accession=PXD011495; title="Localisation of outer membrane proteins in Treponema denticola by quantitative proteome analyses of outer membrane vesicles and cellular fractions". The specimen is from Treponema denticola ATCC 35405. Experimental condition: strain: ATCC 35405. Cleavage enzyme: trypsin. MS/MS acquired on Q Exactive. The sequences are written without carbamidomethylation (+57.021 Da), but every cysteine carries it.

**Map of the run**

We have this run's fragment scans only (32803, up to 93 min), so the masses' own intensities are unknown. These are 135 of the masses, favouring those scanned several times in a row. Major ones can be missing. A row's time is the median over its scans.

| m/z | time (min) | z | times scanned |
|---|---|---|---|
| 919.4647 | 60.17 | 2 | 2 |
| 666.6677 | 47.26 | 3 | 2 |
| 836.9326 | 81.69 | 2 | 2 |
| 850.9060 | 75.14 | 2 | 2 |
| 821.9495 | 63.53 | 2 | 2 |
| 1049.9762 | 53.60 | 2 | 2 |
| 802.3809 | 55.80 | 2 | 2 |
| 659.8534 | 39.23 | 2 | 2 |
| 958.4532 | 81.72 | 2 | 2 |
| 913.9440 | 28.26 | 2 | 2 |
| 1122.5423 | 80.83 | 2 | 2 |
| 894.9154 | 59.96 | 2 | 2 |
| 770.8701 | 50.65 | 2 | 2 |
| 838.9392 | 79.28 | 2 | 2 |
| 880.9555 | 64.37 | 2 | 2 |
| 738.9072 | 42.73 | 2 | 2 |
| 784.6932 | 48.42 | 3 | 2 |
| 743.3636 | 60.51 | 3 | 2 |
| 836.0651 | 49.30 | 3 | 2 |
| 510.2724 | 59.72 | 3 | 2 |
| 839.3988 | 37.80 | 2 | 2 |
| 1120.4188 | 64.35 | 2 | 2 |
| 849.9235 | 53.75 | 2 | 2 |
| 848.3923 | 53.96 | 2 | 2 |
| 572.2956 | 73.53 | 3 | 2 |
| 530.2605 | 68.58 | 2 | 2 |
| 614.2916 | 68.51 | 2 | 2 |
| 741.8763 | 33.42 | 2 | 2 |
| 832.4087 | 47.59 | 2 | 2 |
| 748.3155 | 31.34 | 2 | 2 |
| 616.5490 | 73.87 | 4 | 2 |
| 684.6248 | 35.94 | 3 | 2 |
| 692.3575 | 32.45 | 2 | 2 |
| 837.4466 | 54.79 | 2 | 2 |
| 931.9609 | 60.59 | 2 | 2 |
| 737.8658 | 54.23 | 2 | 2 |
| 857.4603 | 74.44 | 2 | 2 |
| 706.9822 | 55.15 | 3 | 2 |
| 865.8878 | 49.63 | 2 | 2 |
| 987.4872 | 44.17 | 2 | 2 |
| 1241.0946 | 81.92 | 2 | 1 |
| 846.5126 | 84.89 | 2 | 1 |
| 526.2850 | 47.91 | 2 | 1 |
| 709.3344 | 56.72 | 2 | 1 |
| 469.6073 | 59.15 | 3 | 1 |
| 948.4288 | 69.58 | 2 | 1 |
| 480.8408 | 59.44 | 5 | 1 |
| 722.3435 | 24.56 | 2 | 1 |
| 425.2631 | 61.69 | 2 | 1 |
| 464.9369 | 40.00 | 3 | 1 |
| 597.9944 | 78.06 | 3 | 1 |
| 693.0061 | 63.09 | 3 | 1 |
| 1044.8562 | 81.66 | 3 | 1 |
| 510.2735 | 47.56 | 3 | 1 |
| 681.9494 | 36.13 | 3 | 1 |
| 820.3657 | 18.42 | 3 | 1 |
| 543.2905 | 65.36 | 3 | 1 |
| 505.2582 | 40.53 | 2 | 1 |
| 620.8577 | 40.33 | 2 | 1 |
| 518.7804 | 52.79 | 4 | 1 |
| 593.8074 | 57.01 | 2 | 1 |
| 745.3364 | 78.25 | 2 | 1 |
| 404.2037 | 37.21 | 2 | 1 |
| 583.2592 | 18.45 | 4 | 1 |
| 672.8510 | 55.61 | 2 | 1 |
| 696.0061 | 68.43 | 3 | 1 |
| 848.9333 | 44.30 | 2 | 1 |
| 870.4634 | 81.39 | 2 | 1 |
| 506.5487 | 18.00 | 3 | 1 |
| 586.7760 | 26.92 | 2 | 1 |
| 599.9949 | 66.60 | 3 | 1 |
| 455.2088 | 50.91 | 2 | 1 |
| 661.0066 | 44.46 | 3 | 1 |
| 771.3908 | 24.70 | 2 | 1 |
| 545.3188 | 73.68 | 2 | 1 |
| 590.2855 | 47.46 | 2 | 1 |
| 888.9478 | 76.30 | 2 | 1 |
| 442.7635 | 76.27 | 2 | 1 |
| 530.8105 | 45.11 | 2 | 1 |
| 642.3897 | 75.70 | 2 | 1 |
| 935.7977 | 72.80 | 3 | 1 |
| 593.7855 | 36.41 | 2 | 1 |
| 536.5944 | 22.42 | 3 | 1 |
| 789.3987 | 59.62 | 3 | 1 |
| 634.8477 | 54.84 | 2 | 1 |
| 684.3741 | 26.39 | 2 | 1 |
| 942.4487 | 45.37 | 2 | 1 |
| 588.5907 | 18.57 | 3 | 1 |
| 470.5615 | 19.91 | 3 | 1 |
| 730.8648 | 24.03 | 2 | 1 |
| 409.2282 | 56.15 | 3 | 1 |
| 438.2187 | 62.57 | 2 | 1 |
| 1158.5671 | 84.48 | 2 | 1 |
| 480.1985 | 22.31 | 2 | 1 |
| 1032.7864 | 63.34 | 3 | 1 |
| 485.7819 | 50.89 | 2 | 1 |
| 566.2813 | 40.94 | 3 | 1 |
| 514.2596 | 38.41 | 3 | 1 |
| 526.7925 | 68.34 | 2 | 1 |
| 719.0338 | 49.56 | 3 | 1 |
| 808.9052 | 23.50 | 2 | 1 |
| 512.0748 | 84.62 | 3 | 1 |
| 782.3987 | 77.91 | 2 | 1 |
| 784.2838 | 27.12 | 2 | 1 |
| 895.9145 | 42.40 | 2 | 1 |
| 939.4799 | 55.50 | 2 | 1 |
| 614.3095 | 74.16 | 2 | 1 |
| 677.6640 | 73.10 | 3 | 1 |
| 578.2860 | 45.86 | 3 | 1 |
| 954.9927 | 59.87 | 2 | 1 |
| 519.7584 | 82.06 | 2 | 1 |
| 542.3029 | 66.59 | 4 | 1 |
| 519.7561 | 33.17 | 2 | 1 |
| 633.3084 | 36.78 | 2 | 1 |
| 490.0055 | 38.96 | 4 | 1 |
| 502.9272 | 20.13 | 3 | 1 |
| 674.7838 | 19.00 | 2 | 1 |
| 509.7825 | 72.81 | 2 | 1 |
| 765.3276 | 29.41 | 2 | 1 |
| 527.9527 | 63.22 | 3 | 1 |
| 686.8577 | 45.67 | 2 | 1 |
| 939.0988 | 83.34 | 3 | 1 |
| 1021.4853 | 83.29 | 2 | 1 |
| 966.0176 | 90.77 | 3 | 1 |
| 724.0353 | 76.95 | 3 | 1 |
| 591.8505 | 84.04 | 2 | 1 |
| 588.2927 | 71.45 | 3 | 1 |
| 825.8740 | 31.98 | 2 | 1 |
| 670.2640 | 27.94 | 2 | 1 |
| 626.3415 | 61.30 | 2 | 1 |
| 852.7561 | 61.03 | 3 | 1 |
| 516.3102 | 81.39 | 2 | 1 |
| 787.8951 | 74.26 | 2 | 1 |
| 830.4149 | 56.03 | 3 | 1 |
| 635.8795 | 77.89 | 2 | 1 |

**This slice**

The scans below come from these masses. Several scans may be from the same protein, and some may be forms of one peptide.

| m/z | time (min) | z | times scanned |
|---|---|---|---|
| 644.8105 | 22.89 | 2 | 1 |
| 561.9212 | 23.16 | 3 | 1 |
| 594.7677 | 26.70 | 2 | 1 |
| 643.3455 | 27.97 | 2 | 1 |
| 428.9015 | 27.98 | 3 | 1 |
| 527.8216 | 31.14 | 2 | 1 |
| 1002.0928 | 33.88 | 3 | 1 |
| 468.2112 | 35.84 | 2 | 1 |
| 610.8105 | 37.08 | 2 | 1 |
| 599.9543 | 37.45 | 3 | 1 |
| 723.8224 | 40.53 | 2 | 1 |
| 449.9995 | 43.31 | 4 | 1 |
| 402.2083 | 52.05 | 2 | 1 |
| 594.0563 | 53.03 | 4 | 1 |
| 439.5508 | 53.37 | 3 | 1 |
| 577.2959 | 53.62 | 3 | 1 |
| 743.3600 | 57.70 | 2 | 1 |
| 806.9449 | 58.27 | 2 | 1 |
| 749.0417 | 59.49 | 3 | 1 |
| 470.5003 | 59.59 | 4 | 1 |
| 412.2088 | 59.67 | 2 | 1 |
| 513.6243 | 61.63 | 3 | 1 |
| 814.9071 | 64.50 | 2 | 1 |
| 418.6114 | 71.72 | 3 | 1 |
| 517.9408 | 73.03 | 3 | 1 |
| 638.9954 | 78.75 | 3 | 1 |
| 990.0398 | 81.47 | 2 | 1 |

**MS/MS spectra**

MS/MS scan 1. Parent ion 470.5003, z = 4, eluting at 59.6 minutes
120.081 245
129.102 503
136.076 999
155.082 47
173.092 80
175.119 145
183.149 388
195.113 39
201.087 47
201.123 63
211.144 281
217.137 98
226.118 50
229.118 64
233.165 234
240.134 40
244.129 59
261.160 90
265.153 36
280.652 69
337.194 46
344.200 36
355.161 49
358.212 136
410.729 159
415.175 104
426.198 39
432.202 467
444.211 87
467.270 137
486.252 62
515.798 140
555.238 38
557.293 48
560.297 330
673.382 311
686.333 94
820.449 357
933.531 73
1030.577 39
Identified fragments:
immonium F: 120.081
immonium Y: 136.076
a2+: 173.092
y1+: 175.119
PL-CO internal: 183.149
b2+: 201.087
DL-CO internal: 201.123
PL internal: 211.144
DL internal: 229.118
LF-CO internal: 233.165
KD internal: 244.129
LF internal: 261.160
y4++: 280.652
y5++: 337.194
y8+++: 344.200
PLF internal: 358.212
y6++: 410.729
y3-NH3+: 415.175
b4-H2O+: 426.198
y3+: 432.202
b4+: 444.211
y7++: 467.270
EKDL internal: 486.252
y8++: 515.798
b5+: 557.293
y4+: 560.297
y5+: 673.382
b6+: 686.333
y6+: 820.449
y7+: 933.531
y8+: 1030.577
Likeliest peptide: AEKDLEYPLFIKPCR
Posterior probability: 0.99
Protein: D-alanine--D-alanine ligase (ddl, Q73JN2)

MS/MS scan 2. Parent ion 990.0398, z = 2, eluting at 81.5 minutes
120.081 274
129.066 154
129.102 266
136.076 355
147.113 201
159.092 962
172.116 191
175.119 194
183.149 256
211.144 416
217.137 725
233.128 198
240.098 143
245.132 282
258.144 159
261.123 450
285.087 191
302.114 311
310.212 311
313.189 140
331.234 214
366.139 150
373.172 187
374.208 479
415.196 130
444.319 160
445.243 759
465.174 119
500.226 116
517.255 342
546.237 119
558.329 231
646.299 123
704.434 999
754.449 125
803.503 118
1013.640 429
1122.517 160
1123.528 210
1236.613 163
Identified fragments:
y1-H2O+: 129.102
immonium Y: 136.076
y1+: 147.113
immonium W: 159.092
a2+: 217.137
b2+: 245.132
SGL internal: 258.144
PIV internal: 310.212
y3+: 331.234
PYI internal: 374.208
IWD internal: 415.196
y4+: 444.319
PYIA internal: 445.243
WDY internal: 465.174
b4+: 546.237
PYIAI internal: 558.329
y6+: 704.434
y7+: 803.503
y9+: 1013.640
Likeliest peptide: MIWDYSGLPIVPYIAIK
Posterior probability: 0.99
Protein: D-alanine--D-alanine ligase (ddl, Q73JN2)

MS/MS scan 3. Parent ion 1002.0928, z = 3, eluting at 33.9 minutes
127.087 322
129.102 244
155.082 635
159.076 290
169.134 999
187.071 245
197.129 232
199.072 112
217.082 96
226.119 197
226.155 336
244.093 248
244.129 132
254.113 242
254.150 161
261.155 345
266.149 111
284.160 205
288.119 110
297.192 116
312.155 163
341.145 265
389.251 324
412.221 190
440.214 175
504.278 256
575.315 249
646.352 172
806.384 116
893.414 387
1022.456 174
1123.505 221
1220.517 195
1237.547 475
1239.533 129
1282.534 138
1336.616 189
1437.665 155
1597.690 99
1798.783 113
Identified fragments:
GP-CO internal: 127.087
y1-H2O+: 129.102
GP internal: 155.082
a2+: 159.076
PV-CO internal: 169.134
b2+: 187.071
PV internal: 197.129
ES-H2O internal: 199.072
ES internal: 217.082
AGP internal: 226.119
b3+: 244.093
y2-NH3+: 244.129
GPV internal: 254.150
y2+: 261.155
PVS-H2O internal: 266.149
PVS internal: 284.160
SAE internal: 288.119
b4+: 341.145
y3+: 389.251
a5+: 412.221
b5+: 440.214
y4+: 504.278
y5+: 575.315
y6+: 646.352
y7+: 806.384
y8+: 893.414
y9+: 1022.456
y10+: 1123.505
y11-NH3+: 1220.517
y11+: 1237.547
y12+: 1336.616
y13+: 1437.665
y14+: 1597.690
y16+: 1798.783
Likeliest peptide: DAGPVSSSSAESESNCTVNTESCAADKNK picked at isotope +2
Posterior probability: 0.98
Protein: P-type Cu(2+) transporter (TDE_0008, Q73RS7)

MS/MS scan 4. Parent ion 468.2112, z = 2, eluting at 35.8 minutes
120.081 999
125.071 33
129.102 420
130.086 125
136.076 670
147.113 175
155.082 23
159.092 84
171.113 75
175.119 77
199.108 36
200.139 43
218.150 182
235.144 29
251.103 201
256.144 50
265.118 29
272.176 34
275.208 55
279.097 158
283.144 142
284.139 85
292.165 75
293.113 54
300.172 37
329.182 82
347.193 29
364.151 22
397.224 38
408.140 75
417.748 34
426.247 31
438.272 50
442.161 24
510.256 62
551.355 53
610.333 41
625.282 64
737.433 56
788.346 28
Identified fragments:
immonium F: 120.081
y1-H2O+: 129.102
y1-NH3+: 130.086
immonium Y: 136.076
y1+: 147.113
y2-H2O+: 200.139
y2+: 218.150
YD-CO internal: 251.103
YE-CO internal: 265.118
YD internal: 279.097
a2+: 283.144
YE internal: 293.113
y3-H2O+: 329.182
y3+: 347.193
YEA internal: 364.151
DYE internal: 408.140
YDY internal: 442.161
y4+: 510.256
y5+: 625.282
y6+: 788.346
Likeliest peptide: FYDYEAK
Posterior probability: 0.99
Protein: D-alanine--D-alanine ligase (ddl, Q73JN2)

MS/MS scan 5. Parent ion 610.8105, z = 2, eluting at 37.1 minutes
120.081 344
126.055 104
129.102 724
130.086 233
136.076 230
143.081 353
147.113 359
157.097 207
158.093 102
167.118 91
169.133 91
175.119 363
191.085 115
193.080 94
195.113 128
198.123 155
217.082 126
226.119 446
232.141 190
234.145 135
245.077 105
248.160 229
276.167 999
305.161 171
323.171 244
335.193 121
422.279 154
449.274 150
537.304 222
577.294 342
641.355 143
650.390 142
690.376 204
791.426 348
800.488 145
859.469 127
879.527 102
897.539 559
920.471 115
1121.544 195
Identified fragments:
a2+: 129.102
b2+: 157.097
y1-NH3+: 158.093
y1+: 175.119
y2+: 276.167
y5+: 577.294
y6+: 690.376
y7+: 791.426
y8+: 920.471
y11+: 1121.544
Likeliest peptide: VGGSETISVDTR
Posterior probability: 0.99
Protein: Sigma-54 dependent transcriptional regulator/response regulator (TDE_1969, Q73L96)

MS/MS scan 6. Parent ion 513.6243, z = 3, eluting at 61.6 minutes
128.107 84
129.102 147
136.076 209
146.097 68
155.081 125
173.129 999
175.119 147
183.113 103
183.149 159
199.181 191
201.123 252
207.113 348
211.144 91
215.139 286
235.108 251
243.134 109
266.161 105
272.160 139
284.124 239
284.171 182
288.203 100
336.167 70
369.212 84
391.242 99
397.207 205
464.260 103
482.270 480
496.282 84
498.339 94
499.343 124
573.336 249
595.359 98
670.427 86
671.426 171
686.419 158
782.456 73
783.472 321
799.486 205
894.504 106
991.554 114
Identified fragments:
y1-H2O+: 129.102
immonium Y: 136.076
a2+: 173.129
b2-H2O+: 183.113
b2+: 201.123
y2-H2O+: 266.161
b3+: 272.160
PGE internal: 284.124
y2+: 284.171
PTH internal: 336.167
IPGE internal: 397.207
y4-H2O+: 464.260
y4+: 482.270
y9++: 496.282
y5+: 595.359
y8+: 894.504
y9+: 991.554
Likeliest peptide: TVAYIPGEIIPTHK
Posterior probability: 0.99
Protein: D-alanine--D-alanine ligase (ddl, Q73JN2)

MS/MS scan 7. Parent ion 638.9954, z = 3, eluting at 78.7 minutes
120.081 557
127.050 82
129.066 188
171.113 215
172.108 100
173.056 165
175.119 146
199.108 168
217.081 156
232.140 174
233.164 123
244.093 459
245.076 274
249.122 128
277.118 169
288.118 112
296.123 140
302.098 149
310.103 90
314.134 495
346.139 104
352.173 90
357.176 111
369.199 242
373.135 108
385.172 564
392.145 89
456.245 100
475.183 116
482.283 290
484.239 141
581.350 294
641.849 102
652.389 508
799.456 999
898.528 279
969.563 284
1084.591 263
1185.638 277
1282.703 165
Identified fragments:
immonium F: 120.081
b2+: 129.066
AV internal: 171.113
GD internal: 173.056
y1+: 175.119
PT internal: 199.108
TD internal: 217.081
y2+: 232.140
b3+: 244.093
DE internal: 245.076
EF-CO internal: 249.122
EF internal: 277.118
TDA internal: 288.118
PTD-H2O internal: 296.123
GDE internal: 302.098
PTD internal: 314.134
y3-NH3+: 352.173
y3+: 369.199
b4+: 373.135
PTDA internal: 385.172
DEF internal: 392.145
y4+: 482.283
PTDAV internal: 484.239
y5+: 581.350
y12++: 641.849
y6+: 652.389
y7+: 799.456
y8+: 898.528
y9+: 969.563
y10+: 1084.591
y11+: 1185.638
Likeliest peptide: AGDEFLPTDAVFAVLHGR
Posterior probability: 0.99
Protein: D-alanine--D-alanine ligase (ddl, Q73JN2)

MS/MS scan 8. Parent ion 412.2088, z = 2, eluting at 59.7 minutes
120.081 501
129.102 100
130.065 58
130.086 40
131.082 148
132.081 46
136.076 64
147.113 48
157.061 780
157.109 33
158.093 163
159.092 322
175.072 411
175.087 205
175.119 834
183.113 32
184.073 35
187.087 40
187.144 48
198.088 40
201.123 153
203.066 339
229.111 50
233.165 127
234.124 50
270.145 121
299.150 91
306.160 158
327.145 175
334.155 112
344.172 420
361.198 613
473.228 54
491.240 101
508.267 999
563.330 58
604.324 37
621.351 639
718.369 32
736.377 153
Identified fragments: no ion series assigned
Likeliest peptide: unassigned

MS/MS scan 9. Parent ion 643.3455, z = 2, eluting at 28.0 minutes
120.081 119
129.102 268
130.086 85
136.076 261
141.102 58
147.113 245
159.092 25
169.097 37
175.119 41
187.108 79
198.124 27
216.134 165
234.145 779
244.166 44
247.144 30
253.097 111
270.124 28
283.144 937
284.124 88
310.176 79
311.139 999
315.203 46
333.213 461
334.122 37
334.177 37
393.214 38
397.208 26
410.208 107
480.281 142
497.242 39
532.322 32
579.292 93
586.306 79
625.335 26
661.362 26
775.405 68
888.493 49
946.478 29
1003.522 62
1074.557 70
Identified fragments:
y1-H2O+: 129.102
y1-NH3+: 130.086
y1+: 147.113
b4+: 397.208
y4+: 532.322
y10++: 586.306
y5+: 661.362
y6+: 775.405
y7+: 888.493
y8+: 1003.522
y9+: 1074.557
Likeliest peptide: IPADLNETQRK picked at isotope +1
Posterior probability: 0.90
Protein: D-alanine--D-alanine ligase (ddl, Q73JN2)

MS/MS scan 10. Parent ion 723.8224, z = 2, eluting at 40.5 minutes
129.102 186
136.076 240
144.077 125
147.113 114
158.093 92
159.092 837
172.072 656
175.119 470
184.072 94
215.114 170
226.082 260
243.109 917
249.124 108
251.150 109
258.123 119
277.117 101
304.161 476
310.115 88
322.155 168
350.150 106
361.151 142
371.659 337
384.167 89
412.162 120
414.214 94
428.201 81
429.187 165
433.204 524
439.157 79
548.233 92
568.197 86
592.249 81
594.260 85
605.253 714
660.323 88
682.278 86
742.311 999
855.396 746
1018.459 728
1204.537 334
Identified fragments:
immonium Y: 136.076
a2+: 144.077
y1-NH3+: 158.093
immonium W: 159.092
b2+: 172.072
y1+: 175.119
a3+: 215.114
b3-NH3+: 226.082
b3+: 243.109
LH internal: 251.150
AW internal: 258.123
y2+: 304.161
HGD internal: 310.115
WY-CO internal: 322.155
WY internal: 350.150
y6++: 371.659
b4-NH3+: 412.162
YLH internal: 414.214
y7++: 428.201
b4+: 429.187
y3+: 433.204
HGDE internal: 439.157
y4+: 548.233
b5+: 592.249
y9-NH3++: 594.260
y5+: 605.253
y6+: 742.311
y7+: 855.396
y8+: 1018.459
y9+: 1204.537
Likeliest peptide: NGAWYLHGDEER
Posterior probability: 0.99
Protein: D-alanine--D-alanine ligase (ddl, Q73JN2)

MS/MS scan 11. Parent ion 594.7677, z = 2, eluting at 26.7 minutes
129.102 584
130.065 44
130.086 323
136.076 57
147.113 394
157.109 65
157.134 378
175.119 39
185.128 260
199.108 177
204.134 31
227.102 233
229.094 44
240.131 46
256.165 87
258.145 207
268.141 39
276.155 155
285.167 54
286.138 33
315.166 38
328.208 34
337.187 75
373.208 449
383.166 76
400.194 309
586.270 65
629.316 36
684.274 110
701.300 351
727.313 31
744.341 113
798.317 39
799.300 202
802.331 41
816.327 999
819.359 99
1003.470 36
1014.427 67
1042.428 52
Identified fragments:
y1-H2O+: 129.102
y1-NH3+: 130.086
y1+: 147.113
PE-CO internal: 199.108
PE internal: 227.102
y2-H2O+: 258.145
b2-NH3+: 268.141
y2+: 276.155
b2+: 285.167
y3+: 373.208
b3-NH3+: 383.166
b3+: 400.194
b4+: 586.270
b5-NH3+: 684.274
b5+: 701.300
b6-H2O+: 798.317
b6-NH3+: 799.300
b6+: 816.327
a8+: 1014.427
b8+: 1042.428
Likeliest peptide: RQDWDDPEK
Posterior probability: 0.99
Protein: D-alanine--D-alanine ligase (ddl, Q73JN2)

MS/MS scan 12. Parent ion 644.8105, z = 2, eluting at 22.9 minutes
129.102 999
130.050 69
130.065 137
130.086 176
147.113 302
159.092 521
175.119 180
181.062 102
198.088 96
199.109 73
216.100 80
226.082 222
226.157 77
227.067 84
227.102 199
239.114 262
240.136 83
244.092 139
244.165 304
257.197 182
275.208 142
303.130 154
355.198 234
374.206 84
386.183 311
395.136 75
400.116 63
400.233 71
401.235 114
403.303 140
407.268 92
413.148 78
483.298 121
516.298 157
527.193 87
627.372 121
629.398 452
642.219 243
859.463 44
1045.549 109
Identified fragments:
y1-H2O+: 129.102
y1-NH3+: 130.086
y1+: 147.113
immonium W: 159.092
a2+: 216.100
b2-H2O+: 226.082
b2-NH3+: 227.067
b2+: 244.092
y2-H2O+: 257.197
y2+: 275.208
PEK internal: 355.198
y3+: 403.303
b3-NH3+: 413.148
b4-H2O+: 527.193
y5+: 629.398
b5-H2O+: 642.219
Likeliest peptide: QDWDDPEKKK
Posterior probability: 0.99
Protein: D-alanine--D-alanine ligase (ddl, Q73JN2)

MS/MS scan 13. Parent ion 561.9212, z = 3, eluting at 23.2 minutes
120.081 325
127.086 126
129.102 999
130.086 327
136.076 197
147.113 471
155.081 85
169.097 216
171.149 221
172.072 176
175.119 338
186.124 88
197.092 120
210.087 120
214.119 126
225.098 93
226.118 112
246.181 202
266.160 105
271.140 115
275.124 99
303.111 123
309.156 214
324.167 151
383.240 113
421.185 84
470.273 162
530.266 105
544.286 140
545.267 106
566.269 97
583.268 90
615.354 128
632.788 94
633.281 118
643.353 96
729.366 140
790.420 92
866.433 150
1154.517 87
Identified fragments:
y1-H2O+: 129.102
y1-NH3+: 130.086
y1+: 147.113
a2+: 186.124
b2-NH3+: 197.092
b2+: 214.119
y2+: 246.181
b3+: 271.140
NGM internal: 303.111
VSH internal: 324.167
y3+: 383.240
y4+: 470.273
y10-H2O++: 632.788
y10-NH3++: 633.281
y6+: 729.366
y7+: 866.433
y9+: 1154.517
Likeliest peptide: VNGMQCQHCVSHVK
Posterior probability: 0.99
Protein: P-type Cu(2+) transporter (TDE_0008, Q73RS7)

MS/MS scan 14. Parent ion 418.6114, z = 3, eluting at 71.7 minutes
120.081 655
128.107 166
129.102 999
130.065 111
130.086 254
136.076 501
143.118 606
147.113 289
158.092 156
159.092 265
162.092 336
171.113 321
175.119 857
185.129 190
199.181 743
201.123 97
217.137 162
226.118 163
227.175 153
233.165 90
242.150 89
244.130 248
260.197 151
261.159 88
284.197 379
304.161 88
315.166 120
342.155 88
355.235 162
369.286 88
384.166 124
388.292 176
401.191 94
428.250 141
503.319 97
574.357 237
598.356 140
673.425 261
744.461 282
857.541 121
Identified fragments:
y1-H2O+: 129.102
y1-NH3+: 130.086
y1+: 147.113
a2+: 199.181
b2+: 227.175
AVA internal: 242.150
y2+: 260.197
b3+: 284.197
ADK internal: 315.166
GIIA internal: 355.235
y3+: 388.292
ADKI internal: 428.250
y4+: 503.319
y5+: 574.357
y6+: 673.425
y7+: 744.461
y8+: 857.541
Likeliest peptide: LIGIIAVADKIK
Posterior probability: 0.99
Protein: P-type Cu(2+) transporter (TDE_0008, Q73RS7)

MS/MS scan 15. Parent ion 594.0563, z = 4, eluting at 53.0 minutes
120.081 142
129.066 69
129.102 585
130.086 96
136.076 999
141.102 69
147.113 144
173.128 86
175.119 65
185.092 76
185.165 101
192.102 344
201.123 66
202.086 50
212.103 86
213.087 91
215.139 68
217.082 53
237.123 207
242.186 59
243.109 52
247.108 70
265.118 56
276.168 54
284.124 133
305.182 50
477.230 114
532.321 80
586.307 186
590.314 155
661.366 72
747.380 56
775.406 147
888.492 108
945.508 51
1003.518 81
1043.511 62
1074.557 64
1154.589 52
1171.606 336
Identified fragments:
GA internal: 129.066
y1-H2O+: 129.102
y1-NH3+: 130.086
immonium Y: 136.076
y1+: 147.113
DP-CO internal: 185.092
PN internal: 212.103
DP internal: 213.087
TD internal: 217.082
a2+: 237.123
LK internal: 242.186
NGA internal: 243.109
b2-H2O+: 247.108
b2+: 265.118
PAD internal: 284.124
y4+: 532.321
y10++: 586.307
y5+: 661.366
y6+: 775.406
y7+: 888.492
y8+: 1003.518
y9+: 1074.557
y10-NH3+: 1154.589
y10+: 1171.606
Likeliest peptide: YTDPNGAELKIPADLNETQRK
Posterior probability: 0.90
Protein: D-alanine--D-alanine ligase (ddl, Q73JN2)

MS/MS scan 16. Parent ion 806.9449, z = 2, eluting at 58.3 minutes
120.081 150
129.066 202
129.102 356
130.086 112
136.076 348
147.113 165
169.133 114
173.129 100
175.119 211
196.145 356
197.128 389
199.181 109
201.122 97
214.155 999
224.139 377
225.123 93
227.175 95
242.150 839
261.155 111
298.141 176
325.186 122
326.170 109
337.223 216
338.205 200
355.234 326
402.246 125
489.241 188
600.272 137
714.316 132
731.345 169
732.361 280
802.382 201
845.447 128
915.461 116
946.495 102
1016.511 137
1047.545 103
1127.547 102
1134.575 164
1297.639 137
Identified fragments:
y1-H2O+: 129.102
y1-NH3+: 130.086
y1+: 147.113
II-CO internal: 199.181
a2+: 214.155
b2-H2O+: 224.139
b2-NH3+: 225.123
II internal: 227.175
b2+: 242.150
y2+: 261.155
b3-H2O+: 337.223
b3-NH3+: 338.205
b3+: 355.234
y4+: 489.241
y5-NH3+: 600.272
y6-NH3+: 714.316
y6+: 731.345
y7+: 802.382
y8+: 915.461
y9+: 1016.511
y10-NH3+: 1127.547
Likeliest peptide: QIILQTLANQNNNK picked at isotope +1
Posterior probability: 0.99
Protein: Sigma-54 dependent transcriptional regulator/response regulator (TDE_1969, Q73L96)

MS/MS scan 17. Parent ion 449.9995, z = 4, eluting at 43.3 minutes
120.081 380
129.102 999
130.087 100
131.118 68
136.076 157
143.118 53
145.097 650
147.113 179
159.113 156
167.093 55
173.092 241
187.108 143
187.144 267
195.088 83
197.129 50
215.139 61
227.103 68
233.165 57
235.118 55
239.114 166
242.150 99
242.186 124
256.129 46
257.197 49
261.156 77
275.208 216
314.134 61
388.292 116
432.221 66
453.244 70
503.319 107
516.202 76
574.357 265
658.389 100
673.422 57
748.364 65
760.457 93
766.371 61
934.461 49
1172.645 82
Identified fragments:
y1-H2O+: 129.102
y1-NH3+: 130.087
a2+: 145.097
y1+: 147.113
b2+: 173.092
b3-H2O+: 256.129
y2-H2O+: 257.197
y2+: 275.208
PES internal: 314.134
y3+: 388.292
TITH internal: 453.244
y4+: 503.319
y5+: 574.357
y6+: 673.422
y7+: 760.457
y11+: 1172.645
Likeliest peptide: TATITHPESVSVADLKK
Posterior probability: 0.99
Protein: P-type Cu(2+) transporter (TDE_0008, Q73RS7)

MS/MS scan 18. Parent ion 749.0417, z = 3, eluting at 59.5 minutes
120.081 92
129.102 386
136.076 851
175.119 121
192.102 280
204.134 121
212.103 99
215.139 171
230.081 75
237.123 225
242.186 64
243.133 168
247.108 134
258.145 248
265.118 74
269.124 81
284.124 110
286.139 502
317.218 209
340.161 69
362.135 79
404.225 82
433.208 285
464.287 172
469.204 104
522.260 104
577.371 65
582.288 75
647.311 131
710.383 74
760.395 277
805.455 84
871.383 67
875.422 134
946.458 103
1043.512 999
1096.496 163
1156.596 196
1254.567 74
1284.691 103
Against scan 15, this peptide measures about 128.09 Da lighter. The peaks in common include that scan's b2+. Shifted by that mass: that scan's y4+ to 404.225 (y3+ here), y6+ to 647.311 (y5+ here), y7+ to 760.395 (y6+ here), y8+ to 875.422 (y7+ here), y9+ to 946.458 (y8+ here).
Identified fragments:
immonium Y: 136.076
y1+: 175.119
PN internal: 212.103
EL-CO internal: 215.139
a2+: 237.123
LK internal: 242.186
EL internal: 243.133
b2-H2O+: 247.108
b2+: 265.118
PNG internal: 269.124
PAD internal: 284.124
PNGA internal: 340.161
b3-H2O+: 362.135
y3+: 404.225
PNGAE internal: 469.204
y9++: 522.260
PNGAEL internal: 582.288
y5+: 647.311
y6+: 760.395
y7+: 875.422
y8+: 946.458
y9+: 1043.512
y10+: 1156.596
y11+: 1284.691
Likeliest peptide: YTDPNGAELKIPADLNETQR
Posterior probability: 0.99
Protein: D-alanine--D-alanine ligase (ddl, Q73JN2)

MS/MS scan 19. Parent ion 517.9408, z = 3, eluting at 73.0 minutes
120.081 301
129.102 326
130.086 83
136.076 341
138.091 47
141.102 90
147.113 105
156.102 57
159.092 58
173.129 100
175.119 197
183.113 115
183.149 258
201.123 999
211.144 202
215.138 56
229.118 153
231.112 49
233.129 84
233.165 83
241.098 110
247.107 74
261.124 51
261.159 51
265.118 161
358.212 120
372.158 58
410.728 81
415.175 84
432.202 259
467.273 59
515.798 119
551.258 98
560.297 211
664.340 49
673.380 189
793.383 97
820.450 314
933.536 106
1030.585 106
Identified fragments:
immonium F: 120.081
immonium Y: 136.076
y1+: 175.119
PL-CO internal: 183.149
a2+: 201.123
PL internal: 211.144
b2+: 229.118
YP-CO internal: 233.129
LF-CO internal: 233.165
YP internal: 261.124
LF internal: 261.159
PLF internal: 358.212
y6++: 410.728
y3-NH3+: 415.175
y3+: 432.202
y7++: 467.273
y8++: 515.798
y4+: 560.297
y5+: 673.380
y6+: 820.450
y7+: 933.536
y8+: 1030.585
Likeliest peptide: DLEYPLFIKPCR picked at isotope +1
Posterior probability: 0.99
Protein: D-alanine--D-alanine ligase (ddl, Q73JN2)

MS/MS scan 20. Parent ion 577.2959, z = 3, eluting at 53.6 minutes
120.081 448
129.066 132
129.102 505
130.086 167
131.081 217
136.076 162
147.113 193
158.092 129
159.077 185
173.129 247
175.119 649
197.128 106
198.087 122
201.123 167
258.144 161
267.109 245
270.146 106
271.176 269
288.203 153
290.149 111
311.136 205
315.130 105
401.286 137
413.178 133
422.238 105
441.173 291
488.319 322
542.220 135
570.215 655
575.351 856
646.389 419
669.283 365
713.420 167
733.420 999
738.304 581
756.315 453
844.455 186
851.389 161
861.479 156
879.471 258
Identified fragments:
SA-CO internal: 131.081
y1-NH3+: 158.092
SA internal: 159.077
SL-CO internal: 173.129
y1+: 175.119
SL internal: 201.123
EH internal: 267.109
y2-NH3+: 271.176
y2+: 288.203
y3+: 401.286
a4+: 413.178
y8-H2O++: 422.238
b4+: 441.173
y4+: 488.319
a5+: 542.220
b5+: 570.215
y5+: 575.351
y6+: 646.389
b6+: 669.283
y7+: 733.420
b7-H2O+: 738.304
b7+: 756.315
y8-NH3+: 844.455
b8-H2O+: 851.389
y8+: 861.479
Likeliest peptide: SSEHEVSLQSASSIIR
Posterior probability: 0.99
Protein: D-alanine--D-alanine ligase (ddl, Q73JN2)

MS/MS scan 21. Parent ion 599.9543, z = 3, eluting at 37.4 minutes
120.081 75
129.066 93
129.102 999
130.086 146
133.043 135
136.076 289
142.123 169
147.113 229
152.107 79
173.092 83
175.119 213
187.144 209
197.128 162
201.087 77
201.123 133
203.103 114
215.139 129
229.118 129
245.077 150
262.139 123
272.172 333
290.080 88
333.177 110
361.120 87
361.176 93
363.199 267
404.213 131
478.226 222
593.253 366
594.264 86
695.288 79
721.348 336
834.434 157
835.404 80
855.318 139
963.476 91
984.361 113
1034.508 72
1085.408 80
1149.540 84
Identified fragments:
immonium Y: 136.076
y1+: 175.119
y6++: 361.176
y3+: 363.199
y4+: 478.226
y5+: 593.253
y6+: 721.348
y7+: 834.434
y8+: 963.476
y9+: 1034.508
y10+: 1149.540
Likeliest peptide: KLDEYDAEIKDDTSR
Posterior probability: 0.99
Protein: Sigma-54 dependent transcriptional regulator/response regulator (TDE_1969, Q73L96)

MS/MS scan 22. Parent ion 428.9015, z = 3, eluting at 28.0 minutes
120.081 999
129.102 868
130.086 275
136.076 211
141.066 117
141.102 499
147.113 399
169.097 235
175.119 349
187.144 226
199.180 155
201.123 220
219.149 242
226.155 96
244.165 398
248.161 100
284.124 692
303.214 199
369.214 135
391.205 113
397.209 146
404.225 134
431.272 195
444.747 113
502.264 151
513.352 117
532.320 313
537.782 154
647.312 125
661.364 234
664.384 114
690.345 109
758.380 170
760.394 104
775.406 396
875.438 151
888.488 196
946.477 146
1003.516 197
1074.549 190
Against scan 15, this peptide measures about 1088.51 Da lighter. The peaks in common include that scan's y1+, y4+, y5+, y6+, y7+, y8+ and y9+.
Identified fragments:
y1-H2O+: 129.102
y1-NH3+: 130.086
y1+: 147.113
PAD internal: 284.124
y2+: 303.214
a4+: 369.214
y10+++: 391.205
b4+: 397.209
y3+: 431.272
y7++: 444.747
y8++: 502.264
y4+: 532.320
y9++: 537.782
y5+: 661.364
y6-NH3+: 758.380
y6+: 775.406
y7+: 888.488
y8+: 1003.516
y9+: 1074.549
Likeliest peptide: IPADLNETQRK
Posterior probability: 0.99
Protein: D-alanine--D-alanine ligase (ddl, Q73JN2)

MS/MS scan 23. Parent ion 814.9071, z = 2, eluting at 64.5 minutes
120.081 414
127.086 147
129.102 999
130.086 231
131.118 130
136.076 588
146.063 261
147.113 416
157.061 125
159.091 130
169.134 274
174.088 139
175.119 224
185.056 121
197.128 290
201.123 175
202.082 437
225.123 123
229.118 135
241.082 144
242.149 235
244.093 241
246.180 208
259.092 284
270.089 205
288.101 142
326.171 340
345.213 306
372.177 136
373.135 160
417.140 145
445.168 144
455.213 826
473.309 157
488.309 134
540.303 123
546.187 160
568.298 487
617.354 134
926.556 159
Identified fragments:
y1-H2O+: 129.102
y1-NH3+: 130.086
y1+: 147.113
a2+: 174.088
b2-NH3+: 185.056
b2+: 202.082
y2+: 246.180
PVE internal: 326.171
EEI internal: 372.177
NEE internal: 373.135
b4+: 445.168
PVEE internal: 455.213
y4+: 488.309
PVEEI internal: 568.298
y5+: 617.354
y8+: 926.556
Likeliest peptide: NSNEEEIPVEEIVK
Posterior probability: 0.99
Protein: P-type Cu(2+) transporter (TDE_0008, Q73RS7)

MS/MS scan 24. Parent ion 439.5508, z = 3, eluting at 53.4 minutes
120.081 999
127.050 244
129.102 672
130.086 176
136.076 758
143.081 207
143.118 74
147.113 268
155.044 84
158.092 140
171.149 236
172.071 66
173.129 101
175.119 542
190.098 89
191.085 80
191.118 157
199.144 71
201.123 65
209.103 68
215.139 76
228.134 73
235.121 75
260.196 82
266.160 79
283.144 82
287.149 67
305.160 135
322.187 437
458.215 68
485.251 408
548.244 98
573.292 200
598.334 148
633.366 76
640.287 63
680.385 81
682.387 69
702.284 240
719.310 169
Identified fragments:
immonium F: 120.081
immonium Y: 136.076
b2-NH3+: 155.044
y1-NH3+: 158.092
b2+: 172.071
y1+: 175.119
y2-NH3+: 305.160
y2+: 322.187
b4-NH3+: 458.215
y3+: 485.251
FRED internal: 548.244
y8++: 573.292
y4+: 598.334
b6-NH3+: 702.284
b6+: 719.310
Likeliest peptide: GNFREDLYFR
Posterior probability: 0.99
Protein: Sigma-54 dependent transcriptional regulator/response regulator (TDE_1969, Q73L96)

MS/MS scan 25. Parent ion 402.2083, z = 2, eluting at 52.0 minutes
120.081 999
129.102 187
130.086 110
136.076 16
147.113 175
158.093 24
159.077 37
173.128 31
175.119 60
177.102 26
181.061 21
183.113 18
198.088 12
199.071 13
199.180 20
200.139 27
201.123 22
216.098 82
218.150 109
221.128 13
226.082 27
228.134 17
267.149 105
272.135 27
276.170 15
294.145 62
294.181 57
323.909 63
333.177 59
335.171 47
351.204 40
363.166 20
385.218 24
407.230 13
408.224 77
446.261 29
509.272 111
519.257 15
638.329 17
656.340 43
Identified fragments:
immonium F: 120.081
y1-H2O+: 129.102
y1-NH3+: 130.086
y1+: 147.113
TG internal: 159.077
TGG-H2O internal: 198.088
TGG internal: 216.098
a2+: 267.149
y2-H2O+: 276.170
y2+: 294.181
y3+: 351.204
FTGG internal: 363.166
y4+: 408.224
y5+: 509.272
y6-H2O+: 638.329
y6+: 656.340
Likeliest peptide: FFTGGFK
Posterior probability: 0.98
Protein: P-type Cu(2+) transporter (TDE_0008, Q73RS7)

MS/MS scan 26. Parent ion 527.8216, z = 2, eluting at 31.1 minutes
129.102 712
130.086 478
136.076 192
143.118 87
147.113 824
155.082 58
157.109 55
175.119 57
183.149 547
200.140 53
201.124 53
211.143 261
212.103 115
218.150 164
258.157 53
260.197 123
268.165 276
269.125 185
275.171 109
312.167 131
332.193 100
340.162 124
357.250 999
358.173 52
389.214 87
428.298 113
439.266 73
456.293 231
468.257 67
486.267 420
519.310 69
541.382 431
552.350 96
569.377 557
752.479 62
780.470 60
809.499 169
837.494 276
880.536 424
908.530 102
Identified fragments:
y1-H2O+: 129.102
y1-NH3+: 130.086
y1+: 147.113
PG internal: 155.082
IP-CO internal: 183.149
y2-H2O+: 200.140
y2-NH3+: 201.124
IP internal: 211.143
PGG internal: 212.103
y2+: 218.150
IPG internal: 268.165
PGGG internal: 269.125
y3+: 275.171
y4+: 332.193
PGGGA internal: 340.162
y5+: 389.214
a4+: 428.298
b4-NH3+: 439.266
b4+: 456.293
y6+: 486.267
precursor-NH3++: 519.310
a5+: 541.382
b5-NH3+: 552.350
b5+: 569.377
a8+: 752.479
b8+: 780.470
a9+: 809.499
b9+: 837.494
a10+: 880.536
b10+: 908.530
Likeliest peptide: RVTVIPGGGAK
Posterior probability: 0.99
Protein: D-alanine--D-alanine ligase (ddl, Q73JN2)

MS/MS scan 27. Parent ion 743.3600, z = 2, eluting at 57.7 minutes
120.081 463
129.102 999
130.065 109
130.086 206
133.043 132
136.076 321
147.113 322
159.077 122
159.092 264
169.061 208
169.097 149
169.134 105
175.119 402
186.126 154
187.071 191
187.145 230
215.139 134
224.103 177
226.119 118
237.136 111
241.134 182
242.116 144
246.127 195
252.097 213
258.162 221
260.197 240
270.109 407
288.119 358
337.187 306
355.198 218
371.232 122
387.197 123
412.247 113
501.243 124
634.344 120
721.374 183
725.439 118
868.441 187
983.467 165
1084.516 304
Identified fragments:
immonium F: 120.081
y1-H2O+: 129.102
y1-NH3+: 130.086
y1+: 147.113
a2+: 159.077
b2-H2O+: 169.061
b2+: 187.071
TI-CO internal: 187.145
TI internal: 215.139
y2+: 260.197
b3-H2O+: 270.109
b3+: 288.119
y3-H2O+: 371.232
y6+: 634.344
y7+: 721.374
y8+: 868.441
y9+: 983.467
y10+: 1084.516
Likeliest peptide: EGTITDFSSSAELK picked at isotope +1
Posterior probability: 0.99
Protein: Internalin-related protein (TDE_0593, Q73Q51)

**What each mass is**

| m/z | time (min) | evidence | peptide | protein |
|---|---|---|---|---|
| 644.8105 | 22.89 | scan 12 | QDWDDPEKKK | ddl |
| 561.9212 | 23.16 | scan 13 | VNGMQCQHCVSHVK | P-type Cu(2+) transporter (Q73RS7) |
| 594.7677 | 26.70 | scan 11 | RQDWDDPEK | ddl |
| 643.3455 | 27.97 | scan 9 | IPADLNETQRK picked at isotope +1 | ddl |
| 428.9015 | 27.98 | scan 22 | IPADLNETQRK | ddl |
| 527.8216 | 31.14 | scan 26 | RVTVIPGGGAK | ddl |
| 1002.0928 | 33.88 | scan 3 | DAGPVSSSSAESESNCTVNTESCAADKNK picked at isotope +2 | P-type Cu(2+) transporter (Q73RS7) |
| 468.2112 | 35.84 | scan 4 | FYDYEAK | ddl |
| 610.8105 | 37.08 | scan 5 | VGGSETISVDTR | Sigma-54 dependent transcriptional regulator/response regulator (Q73L96) |
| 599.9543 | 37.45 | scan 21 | KLDEYDAEIKDDTSR | Sigma-54 dependent transcriptional regulator/response regulator (Q73L96) |
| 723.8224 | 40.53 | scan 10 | NGAWYLHGDEER | ddl |
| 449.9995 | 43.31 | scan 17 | TATITHPESVSVADLKK | P-type Cu(2+) transporter (Q73RS7) |
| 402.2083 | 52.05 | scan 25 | FFTGGFK | P-type Cu(2+) transporter (Q73RS7) |
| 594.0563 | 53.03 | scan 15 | YTDPNGAELKIPADLNETQRK | ddl |
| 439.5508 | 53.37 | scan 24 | GNFREDLYFR | Sigma-54 dependent transcriptional regulator/response regulator (Q73L96) |
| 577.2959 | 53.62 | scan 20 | SSEHEVSLQSASSIIR | ddl |
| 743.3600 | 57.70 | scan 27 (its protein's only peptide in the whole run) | EGTITDFSSSAELK picked at isotope +1 | Internalin-related protein (Q73Q51) (rests on one peptide) |
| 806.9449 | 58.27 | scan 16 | QIILQTLANQNNNK picked at isotope +1 | Sigma-54 dependent transcriptional regulator/response regulator (Q73L96) |
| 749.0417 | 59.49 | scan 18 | YTDPNGAELKIPADLNETQR | ddl |
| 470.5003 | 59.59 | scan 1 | AEKDLEYPLFIKPCR | ddl |
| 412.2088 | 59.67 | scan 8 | unlabelled | - |
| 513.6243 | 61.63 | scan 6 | TVAYIPGEIIPTHK | ddl |
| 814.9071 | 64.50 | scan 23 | NSNEEEIPVEEIVK | P-type Cu(2+) transporter (Q73RS7) |
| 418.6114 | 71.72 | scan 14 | LIGIIAVADKIK | P-type Cu(2+) transporter (Q73RS7) |
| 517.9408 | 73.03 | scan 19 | DLEYPLFIKPCR picked at isotope +1 | ddl |
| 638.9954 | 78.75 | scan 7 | AGDEFLPTDAVFAVLHGR | ddl |
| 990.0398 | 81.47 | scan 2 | MIWDYSGLPIVPYIAIK | ddl |

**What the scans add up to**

- Scans 1, 2, 4, 6, 7, 9, 10, 11, 12, 15, 18, 19, 20, 22 and 26: 14 peptides of D-alanine--D-alanine ligase (ddl, Q73JN2). These scans cover residues 11-26, 42-53, 73-83, 88-105, 142-169, 175-189 and 240-281 of its 368 residues.
- Scans 3, 13, 14, 17, 23 and 25: 6 peptides of P-type Cu(2+) transporter (TDE_0008, Q73RS7). These scans cover residues 164-170, 266-279, 592-603, 792-820, 833-846 and 865-881 of its 891 residues.
- Scans 5, 16, 21 and 24: 4 peptides of Sigma-54 dependent transcriptional regulator/response regulator (TDE_1969, Q73L96). These scans cover residues 267-278, 294-303, 411-424 and 441-455 of its 473 residues.